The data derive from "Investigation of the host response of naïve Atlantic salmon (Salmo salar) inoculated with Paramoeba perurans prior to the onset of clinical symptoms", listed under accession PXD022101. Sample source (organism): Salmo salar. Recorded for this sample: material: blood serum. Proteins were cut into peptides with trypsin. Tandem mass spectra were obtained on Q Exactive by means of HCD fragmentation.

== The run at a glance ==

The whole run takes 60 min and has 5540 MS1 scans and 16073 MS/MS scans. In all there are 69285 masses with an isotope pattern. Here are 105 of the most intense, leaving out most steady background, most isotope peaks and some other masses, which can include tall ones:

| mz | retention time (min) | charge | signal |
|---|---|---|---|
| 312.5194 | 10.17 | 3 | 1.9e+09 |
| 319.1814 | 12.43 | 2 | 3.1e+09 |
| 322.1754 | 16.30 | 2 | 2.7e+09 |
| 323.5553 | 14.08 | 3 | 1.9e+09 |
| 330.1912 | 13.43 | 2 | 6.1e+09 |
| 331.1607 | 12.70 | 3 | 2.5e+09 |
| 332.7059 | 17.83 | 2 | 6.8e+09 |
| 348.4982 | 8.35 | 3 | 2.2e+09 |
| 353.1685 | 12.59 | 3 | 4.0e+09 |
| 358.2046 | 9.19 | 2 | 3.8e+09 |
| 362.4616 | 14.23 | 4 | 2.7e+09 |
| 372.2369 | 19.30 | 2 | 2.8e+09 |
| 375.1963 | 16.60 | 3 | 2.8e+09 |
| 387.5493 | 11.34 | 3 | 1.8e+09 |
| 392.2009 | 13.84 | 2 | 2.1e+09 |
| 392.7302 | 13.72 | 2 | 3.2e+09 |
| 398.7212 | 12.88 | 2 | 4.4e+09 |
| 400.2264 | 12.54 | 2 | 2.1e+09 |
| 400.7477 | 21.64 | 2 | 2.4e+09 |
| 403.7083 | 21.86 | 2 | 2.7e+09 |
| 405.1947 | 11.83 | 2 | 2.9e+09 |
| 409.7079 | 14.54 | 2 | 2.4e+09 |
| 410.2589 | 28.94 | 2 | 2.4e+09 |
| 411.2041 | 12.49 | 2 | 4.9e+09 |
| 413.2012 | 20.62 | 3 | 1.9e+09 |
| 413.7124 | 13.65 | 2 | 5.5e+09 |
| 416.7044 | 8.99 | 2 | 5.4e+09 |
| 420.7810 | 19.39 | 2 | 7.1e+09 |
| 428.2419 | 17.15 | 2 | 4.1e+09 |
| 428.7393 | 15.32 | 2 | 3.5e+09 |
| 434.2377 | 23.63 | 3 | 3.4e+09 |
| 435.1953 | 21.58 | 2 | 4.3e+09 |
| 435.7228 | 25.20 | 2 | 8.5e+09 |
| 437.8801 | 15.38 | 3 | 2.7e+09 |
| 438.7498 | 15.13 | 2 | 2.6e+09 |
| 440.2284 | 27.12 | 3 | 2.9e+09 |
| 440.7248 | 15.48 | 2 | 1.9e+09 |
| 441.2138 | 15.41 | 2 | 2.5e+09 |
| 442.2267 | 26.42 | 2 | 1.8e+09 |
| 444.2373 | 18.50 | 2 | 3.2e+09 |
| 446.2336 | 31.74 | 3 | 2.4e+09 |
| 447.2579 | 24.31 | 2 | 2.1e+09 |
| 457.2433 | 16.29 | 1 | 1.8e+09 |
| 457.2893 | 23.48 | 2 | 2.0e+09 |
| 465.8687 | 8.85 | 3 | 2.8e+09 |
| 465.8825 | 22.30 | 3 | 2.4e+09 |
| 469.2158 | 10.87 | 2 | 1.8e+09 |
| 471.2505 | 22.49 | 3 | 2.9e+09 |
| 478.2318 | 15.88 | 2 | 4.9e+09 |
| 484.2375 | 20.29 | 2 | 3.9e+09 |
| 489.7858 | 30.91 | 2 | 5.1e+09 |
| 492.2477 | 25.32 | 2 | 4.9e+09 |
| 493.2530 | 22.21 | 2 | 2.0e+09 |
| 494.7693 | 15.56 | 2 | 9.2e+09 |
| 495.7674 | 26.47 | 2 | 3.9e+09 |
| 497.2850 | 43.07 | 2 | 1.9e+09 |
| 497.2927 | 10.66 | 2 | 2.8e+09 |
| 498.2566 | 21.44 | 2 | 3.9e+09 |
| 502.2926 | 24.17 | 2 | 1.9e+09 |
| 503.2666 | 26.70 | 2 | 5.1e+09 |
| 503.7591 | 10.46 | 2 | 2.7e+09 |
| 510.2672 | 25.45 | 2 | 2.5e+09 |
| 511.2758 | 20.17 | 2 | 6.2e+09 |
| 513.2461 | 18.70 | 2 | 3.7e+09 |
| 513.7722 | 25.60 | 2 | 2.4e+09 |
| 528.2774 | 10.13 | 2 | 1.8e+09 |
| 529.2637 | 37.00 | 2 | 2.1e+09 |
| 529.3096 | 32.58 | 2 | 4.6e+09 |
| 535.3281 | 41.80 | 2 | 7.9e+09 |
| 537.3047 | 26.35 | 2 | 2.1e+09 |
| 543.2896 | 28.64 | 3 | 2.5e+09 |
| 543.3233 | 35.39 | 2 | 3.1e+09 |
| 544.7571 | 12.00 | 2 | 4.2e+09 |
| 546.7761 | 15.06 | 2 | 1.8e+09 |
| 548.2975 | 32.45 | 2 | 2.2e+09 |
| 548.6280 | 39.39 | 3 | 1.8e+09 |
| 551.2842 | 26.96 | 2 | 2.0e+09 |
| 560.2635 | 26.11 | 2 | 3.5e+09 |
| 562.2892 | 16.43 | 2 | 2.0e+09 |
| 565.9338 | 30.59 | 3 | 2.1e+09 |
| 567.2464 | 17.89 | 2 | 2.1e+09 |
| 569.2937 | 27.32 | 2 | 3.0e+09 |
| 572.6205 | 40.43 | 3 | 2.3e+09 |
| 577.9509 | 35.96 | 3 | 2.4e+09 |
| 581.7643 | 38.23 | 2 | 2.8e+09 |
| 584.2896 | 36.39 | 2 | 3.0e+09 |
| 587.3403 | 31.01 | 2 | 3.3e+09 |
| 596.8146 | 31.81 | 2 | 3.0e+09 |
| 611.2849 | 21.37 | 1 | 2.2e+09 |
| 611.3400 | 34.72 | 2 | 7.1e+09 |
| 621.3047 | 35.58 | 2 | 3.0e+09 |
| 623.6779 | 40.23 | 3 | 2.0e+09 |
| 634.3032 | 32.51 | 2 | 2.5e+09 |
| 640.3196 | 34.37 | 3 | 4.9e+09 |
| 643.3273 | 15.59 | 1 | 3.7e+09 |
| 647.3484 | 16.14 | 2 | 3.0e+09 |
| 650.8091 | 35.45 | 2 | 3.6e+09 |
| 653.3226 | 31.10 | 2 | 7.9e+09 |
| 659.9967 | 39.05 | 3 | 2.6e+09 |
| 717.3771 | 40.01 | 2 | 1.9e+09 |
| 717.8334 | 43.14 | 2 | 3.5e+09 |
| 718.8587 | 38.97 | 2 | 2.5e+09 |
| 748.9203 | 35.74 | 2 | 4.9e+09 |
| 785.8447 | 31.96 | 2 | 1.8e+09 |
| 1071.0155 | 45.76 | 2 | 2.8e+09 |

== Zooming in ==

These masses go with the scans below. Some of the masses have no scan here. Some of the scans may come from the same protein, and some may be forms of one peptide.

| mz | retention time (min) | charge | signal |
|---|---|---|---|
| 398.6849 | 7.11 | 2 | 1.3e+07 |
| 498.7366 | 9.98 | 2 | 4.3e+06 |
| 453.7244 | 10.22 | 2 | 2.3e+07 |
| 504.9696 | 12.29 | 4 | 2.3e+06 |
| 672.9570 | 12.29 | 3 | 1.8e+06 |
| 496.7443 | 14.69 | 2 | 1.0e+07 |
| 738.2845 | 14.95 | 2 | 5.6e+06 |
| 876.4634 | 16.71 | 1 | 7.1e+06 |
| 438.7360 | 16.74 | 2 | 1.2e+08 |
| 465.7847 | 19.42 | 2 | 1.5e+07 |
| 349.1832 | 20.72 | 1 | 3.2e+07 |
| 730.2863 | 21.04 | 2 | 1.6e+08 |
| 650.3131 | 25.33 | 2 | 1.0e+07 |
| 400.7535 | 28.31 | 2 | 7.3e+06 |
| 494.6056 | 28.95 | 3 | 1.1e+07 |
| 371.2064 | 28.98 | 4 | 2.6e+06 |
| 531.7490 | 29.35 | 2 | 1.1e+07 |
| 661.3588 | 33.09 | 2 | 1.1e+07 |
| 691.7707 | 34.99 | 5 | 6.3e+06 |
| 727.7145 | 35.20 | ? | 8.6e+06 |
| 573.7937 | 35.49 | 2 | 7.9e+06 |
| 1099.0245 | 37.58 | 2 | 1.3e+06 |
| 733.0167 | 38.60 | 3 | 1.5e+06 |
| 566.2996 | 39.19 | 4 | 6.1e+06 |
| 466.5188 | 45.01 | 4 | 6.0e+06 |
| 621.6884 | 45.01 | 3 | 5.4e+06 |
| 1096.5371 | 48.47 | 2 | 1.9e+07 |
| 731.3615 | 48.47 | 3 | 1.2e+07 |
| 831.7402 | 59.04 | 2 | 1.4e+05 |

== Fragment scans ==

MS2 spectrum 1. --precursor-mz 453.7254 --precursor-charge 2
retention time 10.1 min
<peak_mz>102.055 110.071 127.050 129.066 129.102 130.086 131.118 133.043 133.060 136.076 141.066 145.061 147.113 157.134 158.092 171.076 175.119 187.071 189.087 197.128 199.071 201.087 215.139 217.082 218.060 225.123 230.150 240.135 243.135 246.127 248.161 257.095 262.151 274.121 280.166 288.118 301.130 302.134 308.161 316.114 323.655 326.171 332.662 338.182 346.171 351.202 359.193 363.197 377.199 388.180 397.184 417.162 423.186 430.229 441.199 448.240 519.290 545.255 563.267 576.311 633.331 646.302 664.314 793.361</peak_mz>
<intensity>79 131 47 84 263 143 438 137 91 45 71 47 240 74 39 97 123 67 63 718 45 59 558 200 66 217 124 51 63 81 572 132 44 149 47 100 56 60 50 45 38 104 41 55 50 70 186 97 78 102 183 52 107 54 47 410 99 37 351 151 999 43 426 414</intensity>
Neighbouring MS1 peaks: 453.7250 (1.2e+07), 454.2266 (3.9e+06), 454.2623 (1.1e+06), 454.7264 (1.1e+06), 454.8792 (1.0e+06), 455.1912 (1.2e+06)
Identified fragments: y1 +R = 175.119, y2 +S = 262.151, y3 +T = 363.197, y5 +GV = 519.290, y6 +G = 576.311, y7 +G = 633.331, y8 +C(cam) = 793.361, y8^2 = 397.184, b2 +IC(cam) = 274.121, y1-NH3 = 158.092, y3-NH3 = 346.171, y7-H2O^2 = 308.161, y8-H2O^2 = 388.180, a2 = 246.127, imm. C(cam) = 133.043
Rank 1: IC(cam)GGGVTSR
Probability correct: 0.99
Not ruled out: none
From: A disintegrin and metalloproteinase with thrombospondin motifs 13 (adamts13, A0A1S3NJZ7)

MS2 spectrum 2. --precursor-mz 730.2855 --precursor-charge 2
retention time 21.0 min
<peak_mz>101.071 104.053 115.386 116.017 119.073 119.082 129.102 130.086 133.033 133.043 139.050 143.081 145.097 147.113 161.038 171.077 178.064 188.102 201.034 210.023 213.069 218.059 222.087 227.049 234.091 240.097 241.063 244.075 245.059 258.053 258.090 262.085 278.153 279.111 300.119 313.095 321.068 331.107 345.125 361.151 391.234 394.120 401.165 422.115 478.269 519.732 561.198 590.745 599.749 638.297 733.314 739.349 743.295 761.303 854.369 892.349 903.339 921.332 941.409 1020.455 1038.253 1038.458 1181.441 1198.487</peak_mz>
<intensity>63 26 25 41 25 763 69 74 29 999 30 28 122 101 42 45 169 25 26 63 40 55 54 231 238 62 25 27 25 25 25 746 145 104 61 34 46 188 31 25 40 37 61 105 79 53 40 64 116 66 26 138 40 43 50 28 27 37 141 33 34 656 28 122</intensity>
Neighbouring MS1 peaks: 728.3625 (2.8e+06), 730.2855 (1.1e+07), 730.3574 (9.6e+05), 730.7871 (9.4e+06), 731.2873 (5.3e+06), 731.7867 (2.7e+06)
Identified fragments: y1 +K = 147.113, y2 +M = 278.153, y3 +L = 391.234, y4 +S = 478.269, y5 +C(cam) = 638.297, y6 +T = 739.349, y7 +D = 854.369, y8 +S = 941.409, y9 +P = 1038.458, y9^2 = 519.732, y10 +C(cam) = 1198.487, y10^2 = 599.749, b2 +TC(cam) = 262.085, b3 +C(cam) = 422.115, y1-H2O = 129.102, y1-NH3 = 130.086, y9-H2O = 1020.455, y10-H2O^2 = 590.745, b2-H2O = 244.075, a2 = 234.091, a3 = 394.120, int. C(cam)P = 258.090, int. PSD = 300.119, int. C(cam)C(cam) = 321.068, int. C(cam)PS = 345.125, int. C(cam)SL = 361.151, int. PSDT = 401.165, int. PSDTC(cam) = 561.198, imm. M = 104.053, imm. C(cam) = 133.043
Rank 1: TC(cam)C(cam)PSDTC(cam)SLMK
Probability correct: 0.99
Not ruled out: none
From: Complement C1q-like protein 2 isoform X1 (LOC106601034, A0A1S3R8C1)

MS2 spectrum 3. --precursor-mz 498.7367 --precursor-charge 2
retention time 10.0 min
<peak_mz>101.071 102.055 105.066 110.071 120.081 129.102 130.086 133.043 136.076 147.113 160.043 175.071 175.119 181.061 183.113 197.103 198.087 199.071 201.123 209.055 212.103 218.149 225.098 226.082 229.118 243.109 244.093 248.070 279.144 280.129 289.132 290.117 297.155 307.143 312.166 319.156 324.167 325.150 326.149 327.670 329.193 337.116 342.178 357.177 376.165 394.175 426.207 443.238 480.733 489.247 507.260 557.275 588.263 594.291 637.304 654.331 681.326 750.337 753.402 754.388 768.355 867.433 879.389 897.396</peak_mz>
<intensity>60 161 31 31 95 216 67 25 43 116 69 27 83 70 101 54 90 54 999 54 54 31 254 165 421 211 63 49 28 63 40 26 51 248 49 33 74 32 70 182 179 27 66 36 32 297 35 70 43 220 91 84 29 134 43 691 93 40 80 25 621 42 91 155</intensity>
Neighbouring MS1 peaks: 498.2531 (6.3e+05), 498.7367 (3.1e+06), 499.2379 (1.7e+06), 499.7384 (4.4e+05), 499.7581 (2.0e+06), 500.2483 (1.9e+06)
Identified fragments: y1 +K = 147.113, y2 +C(cam) = 307.143, y3 +S = 394.175, y4 +L = 507.260, y5 +S = 594.291, y6 +S = 681.326, y7 +S = 768.355, y8 +E = 897.396, b2 +VE = 229.118, y1-H2O = 129.102, y1-NH3 = 130.086, y2-NH3 = 290.117, y3-H2O = 376.165, y4-H2O = 489.247, y5-NH3^2 = 289.132, y8-H2O = 879.389, a2 = 201.123, int. SS = 175.071, int. SC(cam) = 248.070, imm. E = 102.055, imm. C(cam) = 133.043
Rank 1: VESSSLSC(cam)K
Probability correct: 0.99
Not ruled out: none
From: A disintegrin and metalloproteinase with thrombospondin motifs 13 (adamts13, A0A1S3NJZ7)
Probable co-eluting peptide: QNVPNNPGR (2+), giving y1 = 175.119, b2 = 243.109, y3 = 329.193, b3 = 342.178, y4 = 443.238, y5 = 557.275, y6 = 654.331, y7 = 753.402

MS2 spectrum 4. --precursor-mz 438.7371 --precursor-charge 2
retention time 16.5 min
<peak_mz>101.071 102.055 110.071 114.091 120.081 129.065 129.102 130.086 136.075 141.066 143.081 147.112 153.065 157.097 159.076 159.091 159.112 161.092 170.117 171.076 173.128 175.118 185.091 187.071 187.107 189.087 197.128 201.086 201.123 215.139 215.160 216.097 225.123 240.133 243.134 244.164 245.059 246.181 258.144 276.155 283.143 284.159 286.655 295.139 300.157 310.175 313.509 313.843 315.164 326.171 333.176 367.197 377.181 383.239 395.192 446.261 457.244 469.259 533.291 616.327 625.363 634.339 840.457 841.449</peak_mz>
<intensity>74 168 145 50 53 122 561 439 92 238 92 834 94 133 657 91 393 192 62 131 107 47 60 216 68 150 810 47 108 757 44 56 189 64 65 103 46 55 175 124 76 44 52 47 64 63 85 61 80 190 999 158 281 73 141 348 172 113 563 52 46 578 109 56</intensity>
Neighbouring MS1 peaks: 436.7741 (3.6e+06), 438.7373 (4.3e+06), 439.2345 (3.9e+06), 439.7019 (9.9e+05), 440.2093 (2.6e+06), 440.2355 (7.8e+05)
Identified fragments: y1 +K = 147.112, y2 +E = 276.155, y3 +G = 333.176, y4 +I = 446.261, y5 +S = 533.291, y6 +T = 634.339, b2 +EL = 243.134, y1-H2O = 129.102, y1-NH3 = 130.086, y2-H2O = 258.144, y3-H2O = 315.164, y6-H2O = 616.327, b2-H2O = 225.123, b3-H2O = 326.171, a1 = 102.055, a2 = 215.139, int. GE-CO = 159.076, int. TS-CO = 161.092, int. TS-H2O = 171.076, int. SI-CO = 173.128, int. GE = 187.071, int. TS = 189.087, int. SI = 201.123, int. IGE = 300.157
Rank 1: ELTSIGEK
Probability correct: 0.99
Not ruled out: none
From: Complement C1q-like protein 2 isoform X1 (LOC106601034, A0A1S3R8C1)

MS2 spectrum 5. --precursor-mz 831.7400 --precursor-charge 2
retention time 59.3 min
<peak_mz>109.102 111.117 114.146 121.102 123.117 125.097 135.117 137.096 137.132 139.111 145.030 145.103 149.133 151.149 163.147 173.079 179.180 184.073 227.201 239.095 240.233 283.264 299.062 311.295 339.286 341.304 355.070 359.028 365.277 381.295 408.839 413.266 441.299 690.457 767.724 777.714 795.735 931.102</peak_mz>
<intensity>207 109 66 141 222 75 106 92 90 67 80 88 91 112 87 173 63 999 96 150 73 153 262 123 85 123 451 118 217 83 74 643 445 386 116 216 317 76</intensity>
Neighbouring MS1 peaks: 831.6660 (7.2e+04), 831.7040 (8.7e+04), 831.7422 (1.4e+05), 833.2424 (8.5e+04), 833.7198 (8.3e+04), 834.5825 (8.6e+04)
Identified fragments: none
Rank 1: no reliable match

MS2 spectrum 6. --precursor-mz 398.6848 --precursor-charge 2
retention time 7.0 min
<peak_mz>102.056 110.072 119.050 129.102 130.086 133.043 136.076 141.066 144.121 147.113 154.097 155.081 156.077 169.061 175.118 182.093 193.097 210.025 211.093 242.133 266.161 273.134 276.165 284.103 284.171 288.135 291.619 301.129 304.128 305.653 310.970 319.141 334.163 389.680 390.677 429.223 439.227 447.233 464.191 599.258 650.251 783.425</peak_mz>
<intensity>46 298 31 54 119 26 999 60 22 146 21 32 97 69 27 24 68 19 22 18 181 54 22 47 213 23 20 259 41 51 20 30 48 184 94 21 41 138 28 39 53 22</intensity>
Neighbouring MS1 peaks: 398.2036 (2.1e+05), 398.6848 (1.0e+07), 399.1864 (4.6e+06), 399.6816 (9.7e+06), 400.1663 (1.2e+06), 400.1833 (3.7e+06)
Identified fragments: none
Rank 1: no confident match

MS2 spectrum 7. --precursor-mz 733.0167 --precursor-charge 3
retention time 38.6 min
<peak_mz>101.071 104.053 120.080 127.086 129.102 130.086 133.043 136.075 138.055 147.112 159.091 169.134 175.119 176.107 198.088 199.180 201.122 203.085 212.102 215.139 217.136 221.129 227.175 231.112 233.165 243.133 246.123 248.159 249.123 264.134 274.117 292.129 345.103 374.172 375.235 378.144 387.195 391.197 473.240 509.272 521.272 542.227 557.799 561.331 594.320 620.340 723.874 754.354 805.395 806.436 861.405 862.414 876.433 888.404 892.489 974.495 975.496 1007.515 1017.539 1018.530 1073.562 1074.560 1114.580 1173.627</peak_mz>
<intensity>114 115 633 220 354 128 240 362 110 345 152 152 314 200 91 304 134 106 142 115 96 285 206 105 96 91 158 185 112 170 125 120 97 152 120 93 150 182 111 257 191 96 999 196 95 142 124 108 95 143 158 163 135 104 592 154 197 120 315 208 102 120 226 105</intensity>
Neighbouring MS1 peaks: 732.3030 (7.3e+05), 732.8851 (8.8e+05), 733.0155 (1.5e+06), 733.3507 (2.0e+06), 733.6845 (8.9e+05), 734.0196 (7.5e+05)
Identified fragments: y1 +K = 147.112, y2 +T = 248.159, y4 +C(cam)L = 521.272, y5 +V = 620.340, y7 +SV = 806.436, y9 +PN = 1017.539, y9^2 = 509.272, y10 +P = 1114.580, y10^2 = 557.799, b2 +FT = 249.123, y1-H2O = 129.102, y1-NH3 = 130.086, b2-H2O = 231.112, a2 = 221.129, int. PPNSVV = 594.320, imm. M = 104.053, imm. F = 120.080, imm. C(cam) = 133.043
Rank 1: FTMM(ox)NNLNTPPNSVVC(cam)LTK
Probability correct: 0.60
Not ruled out: FTM(ox)MNNLNTPPNSVVC(cam)LTK - 0.30
From: Complement C1q-like protein 2 isoform X1 (LOC106601034, A0A1S3R8C1)

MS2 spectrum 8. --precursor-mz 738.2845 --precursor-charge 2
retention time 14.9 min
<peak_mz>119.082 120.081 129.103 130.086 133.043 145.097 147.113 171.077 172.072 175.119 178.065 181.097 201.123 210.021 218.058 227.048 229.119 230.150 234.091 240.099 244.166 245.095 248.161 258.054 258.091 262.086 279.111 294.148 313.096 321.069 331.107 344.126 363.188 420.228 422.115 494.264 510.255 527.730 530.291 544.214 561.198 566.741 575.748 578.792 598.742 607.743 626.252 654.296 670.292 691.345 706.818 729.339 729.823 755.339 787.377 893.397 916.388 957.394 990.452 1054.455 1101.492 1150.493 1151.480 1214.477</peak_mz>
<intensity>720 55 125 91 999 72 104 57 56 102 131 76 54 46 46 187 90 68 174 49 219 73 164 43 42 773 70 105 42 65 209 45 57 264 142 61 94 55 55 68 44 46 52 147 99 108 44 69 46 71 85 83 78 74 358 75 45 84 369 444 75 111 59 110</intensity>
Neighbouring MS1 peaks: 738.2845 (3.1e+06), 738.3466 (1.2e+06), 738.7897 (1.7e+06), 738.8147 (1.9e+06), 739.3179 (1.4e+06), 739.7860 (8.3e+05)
Against scan 2, this peptide measures about 16.00 Da heavier. Recurring here: scan 2's b2, b3 and y1. Moved by the same mass: that scan's y2 to 294.148, y4 to 494.264, y5 to 654.296, y6 to 755.339, y8 to 957.394.
Identified fragments: y1 +K = 147.113, y2 +M(ox) = 294.148, y4 +SL = 494.264, y5 +C(cam) = 654.296, y6 +T = 755.339, y8 +SD = 957.394, y9 +P = 1054.455, y9^2 = 527.730, y10 +C(cam) = 1214.477, y10^2 = 607.743, b2 +TC(cam) = 262.086, b3 +C(cam) = 422.115, y1-H2O = 129.103, y1-NH3 = 130.086, y2-CH4SO = 230.150, y6-CH4SO = 691.345, y8-CH4SO = 893.397, y9-CH4SO = 990.452, y10-CH4SO = 1150.493, y10-CH4SO^2 = 575.748, y10-H2O^2 = 598.742, a2 = 234.091, int. PSDTC(cam) = 561.198, imm. C(cam) = 133.043
Rank 1: TC(cam)C(cam)PSDTC(cam)SLM(ox)K
Probability correct: 0.99
Not ruled out: none
From: Complement C1q-like protein 2 isoform X1 (LOC106601034, A0A1S3R8C1)

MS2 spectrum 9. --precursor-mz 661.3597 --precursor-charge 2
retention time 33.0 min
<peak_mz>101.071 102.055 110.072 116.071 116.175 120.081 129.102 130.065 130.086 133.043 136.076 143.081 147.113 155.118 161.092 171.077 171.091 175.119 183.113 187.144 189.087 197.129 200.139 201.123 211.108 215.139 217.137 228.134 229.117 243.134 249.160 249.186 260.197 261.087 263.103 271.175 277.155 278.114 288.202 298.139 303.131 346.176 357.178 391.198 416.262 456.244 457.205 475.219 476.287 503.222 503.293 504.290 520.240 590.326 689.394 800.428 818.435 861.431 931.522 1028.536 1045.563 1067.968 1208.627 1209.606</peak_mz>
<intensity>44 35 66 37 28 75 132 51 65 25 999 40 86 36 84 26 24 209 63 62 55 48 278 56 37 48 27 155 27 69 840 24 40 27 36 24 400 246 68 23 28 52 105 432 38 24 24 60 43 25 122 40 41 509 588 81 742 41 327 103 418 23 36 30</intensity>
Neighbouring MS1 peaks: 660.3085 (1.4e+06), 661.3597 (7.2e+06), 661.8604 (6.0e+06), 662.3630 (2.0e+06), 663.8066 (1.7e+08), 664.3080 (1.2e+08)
Identified fragments: y1 +R = 175.119, y2 +I = 288.202, y3 +Q = 416.262, y4 +S = 503.293, y5 +S = 590.326, y6 +V = 689.394, y7 +E = 818.435, y8 +L = 931.522, y9 +N = 1045.563, y10 +Y = 1208.627, b2 +LY = 277.155, b3 +N = 391.198, y2-NH3 = 271.175, y7-H2O = 800.428, y9-NH3 = 1028.536, a2 = 249.160, int. NL-CO = 200.139, int. EV-CO = 201.123, int. EV-H2O = 211.108, int. LE-CO = 215.139, int. NL = 228.134, int. EV = 229.117, int. LE = 243.134, int. YN = 278.114, int. SSQ = 303.131, int. NLE = 357.178, int. NLEV = 456.244, int. YNLE = 520.240, imm. Q = 101.071, imm. E = 102.055, imm. Y = 136.076
Rank 1: LYNLEVSSQIR
Probability correct: 0.99
Not ruled out: none
From: Uncharacterized protein (LOC106570873, A0ABM3CXL7)

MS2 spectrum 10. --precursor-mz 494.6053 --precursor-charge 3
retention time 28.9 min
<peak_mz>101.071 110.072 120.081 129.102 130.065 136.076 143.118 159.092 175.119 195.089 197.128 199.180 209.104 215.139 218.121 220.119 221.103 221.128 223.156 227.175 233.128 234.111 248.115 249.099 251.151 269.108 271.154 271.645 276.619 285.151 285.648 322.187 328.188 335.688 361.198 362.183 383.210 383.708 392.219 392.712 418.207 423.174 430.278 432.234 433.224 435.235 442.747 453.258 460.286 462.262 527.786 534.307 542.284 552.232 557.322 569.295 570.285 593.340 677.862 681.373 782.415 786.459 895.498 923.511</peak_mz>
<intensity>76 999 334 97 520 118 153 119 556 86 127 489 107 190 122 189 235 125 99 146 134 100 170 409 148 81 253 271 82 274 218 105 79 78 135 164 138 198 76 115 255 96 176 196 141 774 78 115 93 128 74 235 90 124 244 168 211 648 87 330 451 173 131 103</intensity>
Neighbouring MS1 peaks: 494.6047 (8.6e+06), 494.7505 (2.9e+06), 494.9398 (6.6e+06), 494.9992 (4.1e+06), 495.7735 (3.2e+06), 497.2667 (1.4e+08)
Identified fragments: y1 +R = 175.119, y3 +PY = 435.235, y3^2 = 218.121, y4 +V = 534.307, y5 +F = 681.373, y6 +T = 782.415, y7 +L = 895.498, y3-NH3 = 418.207, b2-H2O = 248.115, b2-NH3 = 249.099, b3-H2O = 361.198, b3-NH3 = 362.183, b4-H2O = 432.234, b4-NH3 = 433.224, b5-H2O = 569.295, b5-NH3 = 570.285, b5-H2O^2 = 285.151, b7-H2O^2 = 392.219, b7-NH3^2 = 392.712, a1 = 101.071, int. VP = 197.128, int. AH = 209.104, int. LT = 215.139, int. HL-CO = 223.156, int. HL = 251.151, int. HLA = 322.187, imm. H = 110.072, imm. F = 120.081, imm. Y = 136.076
Rank 1: QHLAHLTFVPYR
Probability correct: 0.99
Not ruled out: none
From: Uncharacterized protein (LOC106570873, A0ABM3CXL7)

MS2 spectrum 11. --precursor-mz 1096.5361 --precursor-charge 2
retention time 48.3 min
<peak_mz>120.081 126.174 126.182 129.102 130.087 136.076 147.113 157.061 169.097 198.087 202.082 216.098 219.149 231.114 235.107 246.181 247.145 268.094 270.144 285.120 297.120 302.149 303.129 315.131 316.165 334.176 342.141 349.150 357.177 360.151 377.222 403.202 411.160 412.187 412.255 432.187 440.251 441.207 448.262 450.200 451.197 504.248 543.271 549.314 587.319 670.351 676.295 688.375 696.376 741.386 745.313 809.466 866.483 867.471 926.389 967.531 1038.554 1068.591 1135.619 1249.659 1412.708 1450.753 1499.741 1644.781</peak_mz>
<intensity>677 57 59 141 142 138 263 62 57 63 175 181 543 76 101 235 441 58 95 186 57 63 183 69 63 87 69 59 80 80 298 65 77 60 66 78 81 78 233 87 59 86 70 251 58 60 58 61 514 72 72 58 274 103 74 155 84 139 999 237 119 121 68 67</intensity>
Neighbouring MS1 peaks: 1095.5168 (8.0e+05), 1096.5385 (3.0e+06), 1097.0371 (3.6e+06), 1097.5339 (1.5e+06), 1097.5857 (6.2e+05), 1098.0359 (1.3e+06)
Identified fragments: y1 +K = 147.113, y2 +V = 246.181, y3 +M = 377.222, y4 +A = 448.262, y5 +T = 549.314, y6 +F = 696.376, y7 +I = 809.466, y8 +G = 866.483, y9 +T = 967.531, y10 +A = 1038.554, y11 +P = 1135.619, y12 +N = 1249.659, y13 +Y = 1412.708, y14 +S = 1499.741, b2 +VF = 247.145, b3 +S = 334.176, y1-H2O = 129.102, y1-NH3 = 130.087, y14-H2O^2 = 741.386, b3-H2O = 316.165, b7-NH3 = 676.295, b9-NH3 = 926.389, a2 = 219.149, int. PA = 169.097, int. NT-H2O = 198.087, int. SN = 202.082, int. NT = 216.098, int. MV = 231.114, int. FS = 235.107, int. PAT = 270.144, int. SNT-H2O = 285.120, int. SNT = 303.129, int. FSN = 349.150, int. SNTG = 360.151, int. TAMV = 403.202, int. PATGI = 440.251, int. FSNT = 450.200, int. PATGIF = 587.319, imm. F = 120.081, imm. Y = 136.076
Rank 1: VFSNTGSSYNPATGIFTAMVK
Probability correct: 0.99
Not ruled out: none
From: Complement C1q-like protein 2 isoform X1 (LOC106601034, A0A1S3R8C1)

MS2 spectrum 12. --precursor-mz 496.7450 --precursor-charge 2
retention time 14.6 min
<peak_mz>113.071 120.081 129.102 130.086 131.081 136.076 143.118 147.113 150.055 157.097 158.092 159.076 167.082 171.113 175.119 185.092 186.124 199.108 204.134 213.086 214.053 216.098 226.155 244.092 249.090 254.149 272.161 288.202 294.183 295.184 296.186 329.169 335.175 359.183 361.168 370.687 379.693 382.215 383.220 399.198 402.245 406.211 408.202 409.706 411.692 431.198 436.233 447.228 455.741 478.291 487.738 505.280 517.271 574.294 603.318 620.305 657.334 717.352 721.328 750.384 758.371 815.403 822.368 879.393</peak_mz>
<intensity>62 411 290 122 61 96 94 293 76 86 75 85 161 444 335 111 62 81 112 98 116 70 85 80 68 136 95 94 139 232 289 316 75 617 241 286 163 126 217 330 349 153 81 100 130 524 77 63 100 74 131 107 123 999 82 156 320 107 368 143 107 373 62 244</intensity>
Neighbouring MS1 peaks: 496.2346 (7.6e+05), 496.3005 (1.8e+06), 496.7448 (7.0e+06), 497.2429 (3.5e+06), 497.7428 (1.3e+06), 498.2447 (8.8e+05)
Identified fragments: y1 +R = 175.119, y2 +L = 288.202, y3 +N = 402.245, y4 +D = 517.271, y5 +G = 574.294, y6 +M(ox) = 721.328, y6^2 = 361.168, y7 +T = 822.368, y7^2 = 411.692, y8 +G = 879.393, b2 +LG = 171.113, b3 +T = 272.161, y1-NH3 = 158.092, y6-CH4SO = 657.334, y6-CH4SO^2 = 329.169, y7-CH4SO^2 = 379.693, y8-CH4SO = 815.403, y8-H2O^2 = 431.198, b3-H2O = 254.149, a2 = 143.118, prec-H2O^2 = 487.738
Rank 1: LGTM(ox)GDNLR
Probability correct: 0.99
Not ruled out: none
From: Complement C1q-like protein 2 isoform X1 (LOC106601034, A0A1S3R8C1)

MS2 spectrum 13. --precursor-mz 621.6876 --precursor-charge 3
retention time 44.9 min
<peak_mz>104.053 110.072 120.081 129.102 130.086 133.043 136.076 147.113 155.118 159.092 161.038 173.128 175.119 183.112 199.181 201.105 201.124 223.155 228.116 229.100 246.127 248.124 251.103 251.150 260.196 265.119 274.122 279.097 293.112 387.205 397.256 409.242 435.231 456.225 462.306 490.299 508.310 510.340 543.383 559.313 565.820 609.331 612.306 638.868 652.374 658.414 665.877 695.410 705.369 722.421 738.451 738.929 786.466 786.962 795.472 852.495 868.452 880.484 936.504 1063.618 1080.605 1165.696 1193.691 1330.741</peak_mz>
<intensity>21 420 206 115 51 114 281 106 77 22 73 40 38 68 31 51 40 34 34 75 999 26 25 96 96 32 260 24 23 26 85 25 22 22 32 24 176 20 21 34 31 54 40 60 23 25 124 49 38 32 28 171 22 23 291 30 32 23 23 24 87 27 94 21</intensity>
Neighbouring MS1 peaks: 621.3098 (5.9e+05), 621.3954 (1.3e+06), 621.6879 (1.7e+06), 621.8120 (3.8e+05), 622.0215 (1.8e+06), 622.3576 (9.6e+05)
Identified fragments: y1 +K = 147.113, y2 +L = 260.196, y3 +H = 397.256, y4 +I = 510.340, y6 +EV = 738.451, y9 +PLD = 1063.618, y11^2 +GR = 638.868, y12^2 +I = 695.410, y13^2 +S = 738.929, y14^2 +L = 795.472, b2 +C(cam)I = 274.122, b3 +L = 387.205, y1-H2O = 129.102, y1-NH3 = 130.086, y14-H2O^2 = 786.466, y14-NH3^2 = 786.962, b4-H2O = 456.225, a1 = 133.043, a2 = 246.127, int. LS-CO = 173.128, int. LS-H2O = 183.112, int. LS = 201.124, int. IH-CO = 223.155, int. IH = 251.150, imm. H = 110.072
Rank 1: C(cam)ILSIGRPLDEVIHLK
Probability correct: 0.99
Not ruled out: none
From: A disintegrin and metalloproteinase with thrombospondin motifs 13 (adamts13, A0A1S3NJZ7)

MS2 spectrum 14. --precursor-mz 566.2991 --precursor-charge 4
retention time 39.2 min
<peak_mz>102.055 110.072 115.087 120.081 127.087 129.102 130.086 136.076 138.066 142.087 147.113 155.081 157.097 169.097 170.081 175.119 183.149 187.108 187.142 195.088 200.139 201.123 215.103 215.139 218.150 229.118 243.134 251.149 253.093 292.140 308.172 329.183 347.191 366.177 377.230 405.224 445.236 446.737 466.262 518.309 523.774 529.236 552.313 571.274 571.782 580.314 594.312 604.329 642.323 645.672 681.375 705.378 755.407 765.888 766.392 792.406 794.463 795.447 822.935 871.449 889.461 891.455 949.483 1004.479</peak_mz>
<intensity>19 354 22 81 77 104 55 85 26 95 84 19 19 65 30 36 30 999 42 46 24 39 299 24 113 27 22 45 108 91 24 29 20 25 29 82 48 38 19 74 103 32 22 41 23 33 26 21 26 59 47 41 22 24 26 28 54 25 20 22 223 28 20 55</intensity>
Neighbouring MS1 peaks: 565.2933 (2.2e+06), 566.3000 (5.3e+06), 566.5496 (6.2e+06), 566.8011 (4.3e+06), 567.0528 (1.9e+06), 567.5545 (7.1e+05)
Identified fragments: y1 +K = 147.113, y2 +A = 218.150, y3 +E = 347.191, y6 +GSL = 604.329, y7 +T = 705.378, y8 +S = 792.406, y9 +P = 889.461, y9^2 = 445.236, y10 +D = 1004.479, y11^2 +H = 571.274, y14^2 +IYL = 765.888, y16^3 +HL = 594.312, y18^3 +PG = 645.672, b2 +DV = 215.103, y1-H2O = 129.102, y1-NH3 = 130.086, y2-H2O = 200.139, y2-NH3 = 201.123, y3-H2O = 329.183, y9-H2O = 871.449, b10-H2O^2 = 552.313, b18-H2O^2 = 949.483, a2 = 187.108, int. PG-CO = 127.087, int. PG = 155.081, int. GH = 195.088, int. LE-CO = 215.139, int. LE = 243.134, int. HL = 251.149, int. HD = 253.093, int. PGH = 292.140, int. GHL = 308.172, int. LHD = 366.177, int. LPGH = 405.224, int. PGHLI = 518.309, int. PGHLIY = 681.375, imm. E = 102.055, imm. H = 110.072, imm. Y = 136.076, y14^2 M+1 = 766.392
Rank 1: DVLPGHLIYLHDPSTGSLEAK
Probability correct: 0.99
Not ruled out: none
From: Uncharacterized protein (LOC106570873, A0ABM3CXL7)

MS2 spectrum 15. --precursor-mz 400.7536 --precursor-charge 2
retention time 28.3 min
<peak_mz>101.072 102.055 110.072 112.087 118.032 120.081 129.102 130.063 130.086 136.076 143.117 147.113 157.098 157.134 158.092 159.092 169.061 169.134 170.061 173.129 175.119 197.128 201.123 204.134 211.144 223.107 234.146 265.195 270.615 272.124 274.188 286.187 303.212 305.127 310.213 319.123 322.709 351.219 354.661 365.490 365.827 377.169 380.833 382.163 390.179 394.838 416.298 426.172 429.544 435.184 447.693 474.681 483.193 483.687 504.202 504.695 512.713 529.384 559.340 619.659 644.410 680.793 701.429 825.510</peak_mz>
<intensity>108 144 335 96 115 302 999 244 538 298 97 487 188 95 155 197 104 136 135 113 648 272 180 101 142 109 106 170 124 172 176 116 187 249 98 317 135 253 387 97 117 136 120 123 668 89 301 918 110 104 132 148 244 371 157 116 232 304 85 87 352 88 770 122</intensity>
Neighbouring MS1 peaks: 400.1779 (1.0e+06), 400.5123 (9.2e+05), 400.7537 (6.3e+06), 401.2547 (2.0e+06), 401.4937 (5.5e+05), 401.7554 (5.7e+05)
Identified fragments: y1 +R = 175.119, y2 +K = 303.212, y3 +I = 416.298, y4 +I = 529.384, y4^2 = 265.195, y5 +D = 644.410, y5^2 = 322.709, y6 +G = 701.429, y6^2 = 351.219, b2 +VG = 157.098, b3 +D = 272.124, y1-NH3 = 158.092, y2-NH3 = 286.187, a2 = 129.102, imm. R-NH3 = 112.087
Rank 1: VGDIIKR
Probability correct: 0.99
Not ruled out: none
From: Nucleoside diphosphate kinase (NDKA, B5XCJ8)

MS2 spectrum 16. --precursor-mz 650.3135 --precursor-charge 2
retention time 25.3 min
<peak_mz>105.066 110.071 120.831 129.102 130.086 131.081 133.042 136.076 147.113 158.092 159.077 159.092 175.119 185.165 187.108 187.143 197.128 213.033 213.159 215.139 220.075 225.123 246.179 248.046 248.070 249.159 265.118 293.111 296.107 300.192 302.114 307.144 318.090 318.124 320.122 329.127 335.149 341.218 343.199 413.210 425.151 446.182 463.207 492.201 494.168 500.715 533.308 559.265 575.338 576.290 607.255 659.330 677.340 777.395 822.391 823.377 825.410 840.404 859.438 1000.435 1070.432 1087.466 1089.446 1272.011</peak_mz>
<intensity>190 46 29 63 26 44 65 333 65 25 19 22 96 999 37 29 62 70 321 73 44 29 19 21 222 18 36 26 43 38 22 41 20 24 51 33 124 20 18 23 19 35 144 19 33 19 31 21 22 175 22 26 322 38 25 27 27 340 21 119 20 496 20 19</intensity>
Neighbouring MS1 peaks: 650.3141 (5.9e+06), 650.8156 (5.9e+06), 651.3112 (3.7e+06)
Identified fragments: y1 +R = 175.119, y2 +C(cam) = 335.149, y3 +Q = 463.207, y4 +L = 576.290, y5 +T = 677.340, y6 +Y = 840.404, y7 +C(cam) = 1000.435, y8 +S = 1087.466, b2 +LV = 213.159, b3 +S = 300.192, y1-NH3 = 158.092, y2-NH3 = 318.124, y3-NH3 = 446.182, y4-NH3 = 559.265, y5-H2O = 659.330, y6-H2O = 822.391, y6-NH3 = 823.377, y8-NH3 = 1070.432, a2 = 185.165, int. VS = 187.108, int. TL-CO = 187.143, int. TL-H2O = 197.128, int. TL = 215.139, int. SC(cam)-CO = 220.075, int. SC(cam) = 248.070, int. YT = 265.118, int. TLQ = 343.199, int. C(cam)YT = 425.151, imm. C(cam) = 133.042, imm. Y = 136.076
Rank 1: LVSC(cam)YTLQC(cam)R
Probability correct: 0.99
Not ruled out: none
From: Uncharacterized protein (LOC106570873, A0ABM3CXL7)

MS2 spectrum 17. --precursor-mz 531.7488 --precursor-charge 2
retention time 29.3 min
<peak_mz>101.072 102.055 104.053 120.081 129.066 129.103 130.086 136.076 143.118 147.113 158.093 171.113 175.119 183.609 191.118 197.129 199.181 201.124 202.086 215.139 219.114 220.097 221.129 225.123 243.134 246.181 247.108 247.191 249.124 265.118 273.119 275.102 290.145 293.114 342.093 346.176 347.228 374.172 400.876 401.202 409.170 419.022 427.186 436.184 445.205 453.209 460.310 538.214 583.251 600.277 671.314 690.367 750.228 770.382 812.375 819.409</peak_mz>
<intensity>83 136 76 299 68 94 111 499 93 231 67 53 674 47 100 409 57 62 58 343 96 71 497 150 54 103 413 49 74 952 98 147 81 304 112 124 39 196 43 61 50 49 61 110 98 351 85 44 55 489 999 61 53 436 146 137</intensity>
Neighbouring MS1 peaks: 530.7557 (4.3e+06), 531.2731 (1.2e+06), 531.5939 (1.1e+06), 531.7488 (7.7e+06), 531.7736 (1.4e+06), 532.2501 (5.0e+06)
Identified fragments: y1 +R = 175.119, y2 +D = 290.145, y3 +Y = 453.209, y4 +F = 600.277, y5 +A = 671.314, y6 +V = 770.382, b2 +EY = 293.114, y1-NH3 = 158.093, y2-NH3 = 273.119, y3-NH3 = 436.184, y4-NH3 = 583.251, b2-H2O = 275.102, b3-H2O = 374.172, b4-H2O = 445.205, a1 = 102.055, a2 = 265.118, int. VA-CO = 143.118, int. VA = 171.113, int. AF-CO = 191.118, int. AF = 219.114, imm. F = 120.081, imm. Y = 136.076
Rank 1: EYVAFYDR
Probability correct: 0.99
Not ruled out: none
From: A disintegrin and metalloproteinase with thrombospondin motifs 13 (adamts13, A0A1S3NJZ7)

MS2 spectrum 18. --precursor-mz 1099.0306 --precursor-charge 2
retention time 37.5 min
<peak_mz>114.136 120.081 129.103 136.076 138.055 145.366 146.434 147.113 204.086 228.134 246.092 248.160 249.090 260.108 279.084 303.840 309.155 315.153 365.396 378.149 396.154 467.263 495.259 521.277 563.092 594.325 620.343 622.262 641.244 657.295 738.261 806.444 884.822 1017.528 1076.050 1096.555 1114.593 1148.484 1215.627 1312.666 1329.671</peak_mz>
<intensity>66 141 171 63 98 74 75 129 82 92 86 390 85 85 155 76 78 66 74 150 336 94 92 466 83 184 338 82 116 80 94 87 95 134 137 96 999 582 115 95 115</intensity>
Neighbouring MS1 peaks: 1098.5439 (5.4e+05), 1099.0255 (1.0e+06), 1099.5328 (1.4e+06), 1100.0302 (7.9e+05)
Identified fragments: y1 +K = 147.113, y2 +T = 248.160, y4 +C(cam)L = 521.277, y5 +V = 620.343, y7 +SV = 806.444, y9 +PN = 1017.528, y10 +P = 1114.593, y11 +T = 1215.627, y12 +N = 1329.671, b3 +FTM(ox) = 396.154, b5 +MN = 641.244, y1-H2O = 129.103, y12-NH3 = 1312.666, b3-H2O = 378.149, b6-NH3 = 738.261, int. NL = 228.134, int. MN = 246.092, int. TM(ox) = 249.090, int. VC(cam) = 260.108, int. M(ox)M = 279.084, int. PPN = 309.155, int. PPNSV = 495.259, int. PPNSVV = 594.325, imm. F = 120.081
Rank 1: FTM(ox)MNNLNTPPNSVVC(cam)LTK
Probability correct: 0.80
Not ruled out: FTMM(ox)NNLNTPPNSVVC(cam)LTK - 0.15
From: Complement C1q-like protein 2 isoform X1 (LOC106601034, A0A1S3R8C1)

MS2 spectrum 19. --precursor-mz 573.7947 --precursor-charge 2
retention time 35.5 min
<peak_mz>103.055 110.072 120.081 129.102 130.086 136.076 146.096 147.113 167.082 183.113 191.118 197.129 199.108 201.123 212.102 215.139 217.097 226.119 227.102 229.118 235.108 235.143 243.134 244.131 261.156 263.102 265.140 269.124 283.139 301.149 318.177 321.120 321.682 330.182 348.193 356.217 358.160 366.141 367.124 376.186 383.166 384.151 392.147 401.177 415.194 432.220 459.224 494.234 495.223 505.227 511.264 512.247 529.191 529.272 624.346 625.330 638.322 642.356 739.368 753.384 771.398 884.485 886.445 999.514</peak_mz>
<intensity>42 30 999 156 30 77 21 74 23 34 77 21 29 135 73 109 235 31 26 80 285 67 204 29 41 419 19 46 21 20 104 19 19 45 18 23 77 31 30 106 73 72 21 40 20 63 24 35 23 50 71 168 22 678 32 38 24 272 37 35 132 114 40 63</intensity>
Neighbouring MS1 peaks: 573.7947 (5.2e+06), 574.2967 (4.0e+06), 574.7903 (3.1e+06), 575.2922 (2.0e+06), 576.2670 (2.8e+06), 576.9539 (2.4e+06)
Identified fragments: y1 +K = 147.113, y2 +N = 261.156, y3 +G = 318.177, y4 +N = 432.220, y5 +P = 529.272, y5^2 = 265.140, y6 +L = 642.356, y6^2 = 321.682, y7 +E = 771.398, y8 +L = 884.485, y9 +D = 999.514, b2 +FD = 263.102, b3 +L = 376.186, b4 +E = 505.227, y1-H2O = 129.102, y1-NH3 = 130.086, y2-NH3 = 244.131, y3-NH3 = 301.149, y4-NH3 = 415.194, y5-NH3 = 512.247, y6-NH3 = 625.330, y7-H2O = 753.384, a2 = 235.108, a3 = 348.193, int. DL-CO = 201.123, int. PN = 212.102, int. LE-CO = 215.139, int. DL = 229.118, int. LE = 243.134, int. PNG = 269.124, int. LEL = 356.217, int. DLE = 358.160, int. PNGN = 383.166, imm. F = 120.081
Rank 1: FDLELPNGNK
Probability correct: 0.99
Not ruled out: none
From: A disintegrin and metalloproteinase with thrombospondin motifs 13 (adamts13, A0A1S3NJZ7)

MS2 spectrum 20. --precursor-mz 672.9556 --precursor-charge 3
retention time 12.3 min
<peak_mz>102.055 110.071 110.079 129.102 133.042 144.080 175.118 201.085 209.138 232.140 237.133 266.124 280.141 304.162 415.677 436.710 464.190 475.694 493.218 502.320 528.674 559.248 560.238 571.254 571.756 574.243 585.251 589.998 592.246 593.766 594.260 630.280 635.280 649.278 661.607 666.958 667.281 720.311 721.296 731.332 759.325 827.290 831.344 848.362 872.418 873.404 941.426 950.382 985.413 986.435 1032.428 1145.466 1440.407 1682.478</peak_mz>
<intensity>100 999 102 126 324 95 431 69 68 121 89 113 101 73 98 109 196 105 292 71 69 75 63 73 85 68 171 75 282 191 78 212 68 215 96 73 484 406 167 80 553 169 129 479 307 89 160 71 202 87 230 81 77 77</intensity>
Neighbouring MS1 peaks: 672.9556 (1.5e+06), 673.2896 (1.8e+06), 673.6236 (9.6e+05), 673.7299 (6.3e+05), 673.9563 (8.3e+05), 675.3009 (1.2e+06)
Identified fragments: y1 +R = 175.118, y2 +E = 304.162, y3 +C(cam) = 464.190, y4 +Q = 592.246, y5 +Q = 720.311, y6 +Q = 848.362, y7 +H = 985.413, y7^2 = 493.218, y8 +C(cam) = 1145.466, b5 = 559.248, b6 +A = 630.280, b7 +E = 759.325, b8 +L = 872.418, b8^2 = 436.710, b9 +C(cam) = 1032.428, b10^2 +H = 585.251, b11^2 +Q = 649.278, y4-H2O = 574.243, y6-NH3 = 831.344, y6-H2O^2 = 415.677, y11-NH3^2 = 721.296, a7 = 731.332, prec-H2O^3 = 666.958, prec-NH3^3 = 667.281, int. EA = 201.085, int. HQ = 266.124, imm. E = 102.055, imm. H = 110.071, imm. C(cam) = 133.042
Rank 1: GRDTEAELC(cam)HQQQC(cam)ER
Probability correct: 0.99
Not ruled out: none
From: A disintegrin and metalloproteinase with thrombospondin motifs 13 (adamts13, A0A1S3NJZ7)

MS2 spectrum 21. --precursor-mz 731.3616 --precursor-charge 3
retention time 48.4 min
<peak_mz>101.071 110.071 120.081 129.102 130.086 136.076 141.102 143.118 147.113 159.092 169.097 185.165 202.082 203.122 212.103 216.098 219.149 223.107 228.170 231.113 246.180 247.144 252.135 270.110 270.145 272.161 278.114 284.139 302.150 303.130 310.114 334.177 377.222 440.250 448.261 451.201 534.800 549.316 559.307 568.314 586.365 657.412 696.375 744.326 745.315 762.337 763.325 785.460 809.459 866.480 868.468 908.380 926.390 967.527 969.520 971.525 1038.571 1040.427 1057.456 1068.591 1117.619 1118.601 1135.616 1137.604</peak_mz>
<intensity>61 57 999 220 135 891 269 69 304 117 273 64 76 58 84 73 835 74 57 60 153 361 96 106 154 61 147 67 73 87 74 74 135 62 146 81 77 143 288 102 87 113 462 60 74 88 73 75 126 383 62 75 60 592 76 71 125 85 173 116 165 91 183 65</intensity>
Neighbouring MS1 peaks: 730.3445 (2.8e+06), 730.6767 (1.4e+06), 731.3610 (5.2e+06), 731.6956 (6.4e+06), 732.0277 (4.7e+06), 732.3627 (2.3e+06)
Same neutral mass as scan 11, at another charge and at about the same time. The peaks in common include scan 11's y3, y4, y6, y7, y8, y9, y10 and y11.
Identified fragments: y1 +K = 147.113, y2 +V = 246.180, y3 +M = 377.222, y4 +A = 448.261, y6 +FT = 696.375, y7 +I = 809.459, y8 +G = 866.480, y9 +T = 967.527, y10 +A = 1038.571, y11 +P = 1135.616, y11^2 = 568.314, b2 +VF = 247.144, b3 +S = 334.177, b10 = 1057.456, y1-H2O = 129.102, y1-NH3 = 130.086, y2-H2O = 228.170, y11-H2O = 1117.619, y11-NH3 = 1118.601, y11-H2O^2 = 559.307, b8-H2O = 762.337, b8-NH3 = 763.325, b9-NH3 = 926.390, b10-NH3 = 1040.427, a2 = 219.149, int. PA-CO = 141.102, int. PA = 169.097, int. SN = 202.082, int. NP = 212.103, int. NT = 216.098, int. PAT-H2O = 252.135, int. PAT = 270.145, int. TGI = 272.161, int. YN = 278.114, int. SNT = 303.130, int. PATGI = 440.250, int. FTAM = 451.201, imm. F = 120.081, imm. Y = 136.076
Rank 1: VFSNTGSSYNPATGIFTAMVK
Probability correct: 0.99
Not ruled out: none
From: Complement C1q-like protein 2 isoform X1 (LOC106601034, A0A1S3R8C1)

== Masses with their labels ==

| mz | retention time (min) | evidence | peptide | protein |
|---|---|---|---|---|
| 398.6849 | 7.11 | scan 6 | unknown | - |
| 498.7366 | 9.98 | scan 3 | VESSSLSC(cam)K | adamts13 |
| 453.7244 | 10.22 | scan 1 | IC(cam)GGGVTSR | adamts13 |
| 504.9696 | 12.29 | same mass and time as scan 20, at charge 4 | GRDTEAELC(cam)HQQQC(cam)ER | adamts13 |
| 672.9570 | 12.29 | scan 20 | GRDTEAELC(cam)HQQQC(cam)ER | adamts13 |
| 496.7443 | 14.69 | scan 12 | LGTM(ox)GDNLR | Complement C1q-like protein 2 isoform X1 (A0A1S3R8C1) |
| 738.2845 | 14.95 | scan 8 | TC(cam)C(cam)PSDTC(cam)SLM(ox)K | Complement C1q-like protein 2 isoform X1 (A0A1S3R8C1) |
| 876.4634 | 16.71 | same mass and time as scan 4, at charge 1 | ELTSIGEK | Complement C1q-like protein 2 isoform X1 (A0A1S3R8C1) |
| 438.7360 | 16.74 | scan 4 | ELTSIGEK | Complement C1q-like protein 2 isoform X1 (A0A1S3R8C1) |
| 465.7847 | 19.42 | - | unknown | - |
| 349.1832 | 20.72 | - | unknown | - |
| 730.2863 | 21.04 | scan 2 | TC(cam)C(cam)PSDTC(cam)SLMK | Complement C1q-like protein 2 isoform X1 (A0A1S3R8C1) |
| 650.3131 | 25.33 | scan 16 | LVSC(cam)YTLQC(cam)R | Uncharacterized protein (A0ABM3CXL7) |
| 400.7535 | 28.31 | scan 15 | VGDIIKR | NDKA |
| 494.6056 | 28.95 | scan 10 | QHLAHLTFVPYR | Uncharacterized protein (A0ABM3CXL7) |
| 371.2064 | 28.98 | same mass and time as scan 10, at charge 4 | QHLAHLTFVPYR | Uncharacterized protein (A0ABM3CXL7) |
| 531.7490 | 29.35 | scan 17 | EYVAFYDR | adamts13 |
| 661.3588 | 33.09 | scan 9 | LYNLEVSSQIR | Uncharacterized protein (A0ABM3CXL7) |
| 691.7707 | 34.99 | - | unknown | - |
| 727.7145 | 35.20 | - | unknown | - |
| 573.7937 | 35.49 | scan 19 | FDLELPNGNK | adamts13 |
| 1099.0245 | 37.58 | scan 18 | FTM(ox)MNNLNTPPNSVVC(cam)LTK (site uncertain) | Complement C1q-like protein 2 isoform X1 (A0A1S3R8C1) |
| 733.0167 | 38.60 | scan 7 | FTMM(ox)NNLNTPPNSVVC(cam)LTK (site uncertain) | Complement C1q-like protein 2 isoform X1 (A0A1S3R8C1) |
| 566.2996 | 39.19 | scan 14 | DVLPGHLIYLHDPSTGSLEAK | Uncharacterized protein (A0ABM3CXL7) |
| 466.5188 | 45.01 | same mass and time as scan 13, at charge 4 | C(cam)ILSIGRPLDEVIHLK | adamts13 |
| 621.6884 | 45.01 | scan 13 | C(cam)ILSIGRPLDEVIHLK | adamts13 |
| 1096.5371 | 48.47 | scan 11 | VFSNTGSSYNPATGIFTAMVK | Complement C1q-like protein 2 isoform X1 (A0A1S3R8C1) |
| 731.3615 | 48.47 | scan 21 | VFSNTGSSYNPATGIFTAMVK | Complement C1q-like protein 2 isoform X1 (A0A1S3R8C1) |
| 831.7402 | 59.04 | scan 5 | unknown | - |

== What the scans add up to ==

- Scans 1, 3, 13, 17, 19 and 20: 6 peptides of A disintegrin and metalloproteinase with thrombospondin motifs 13 (adamts13, A0A1S3NJZ7). These scans cover residues 311-320, 526-534, 552-567, 1358-1382 and 1385-1392 of its 1555 residues.
- Scans 2, 4, 7, 8, 11, 12, 18 and 21: 5 peptides of Complement C1q-like protein 2 isoform X1 (LOC106601034, A0A1S3R8C1). These scans cover residues 40-59, 67-75, 131-151 and 158-176 of its 238 residues.
- Scans 9, 10, 14 and 16: 4 peptides of Uncharacterized protein (LOC106570873, A0ABM3CXL7). These scans cover residues 2285-2295, 2486-2506 and 2535-2556 of its 2626 residues.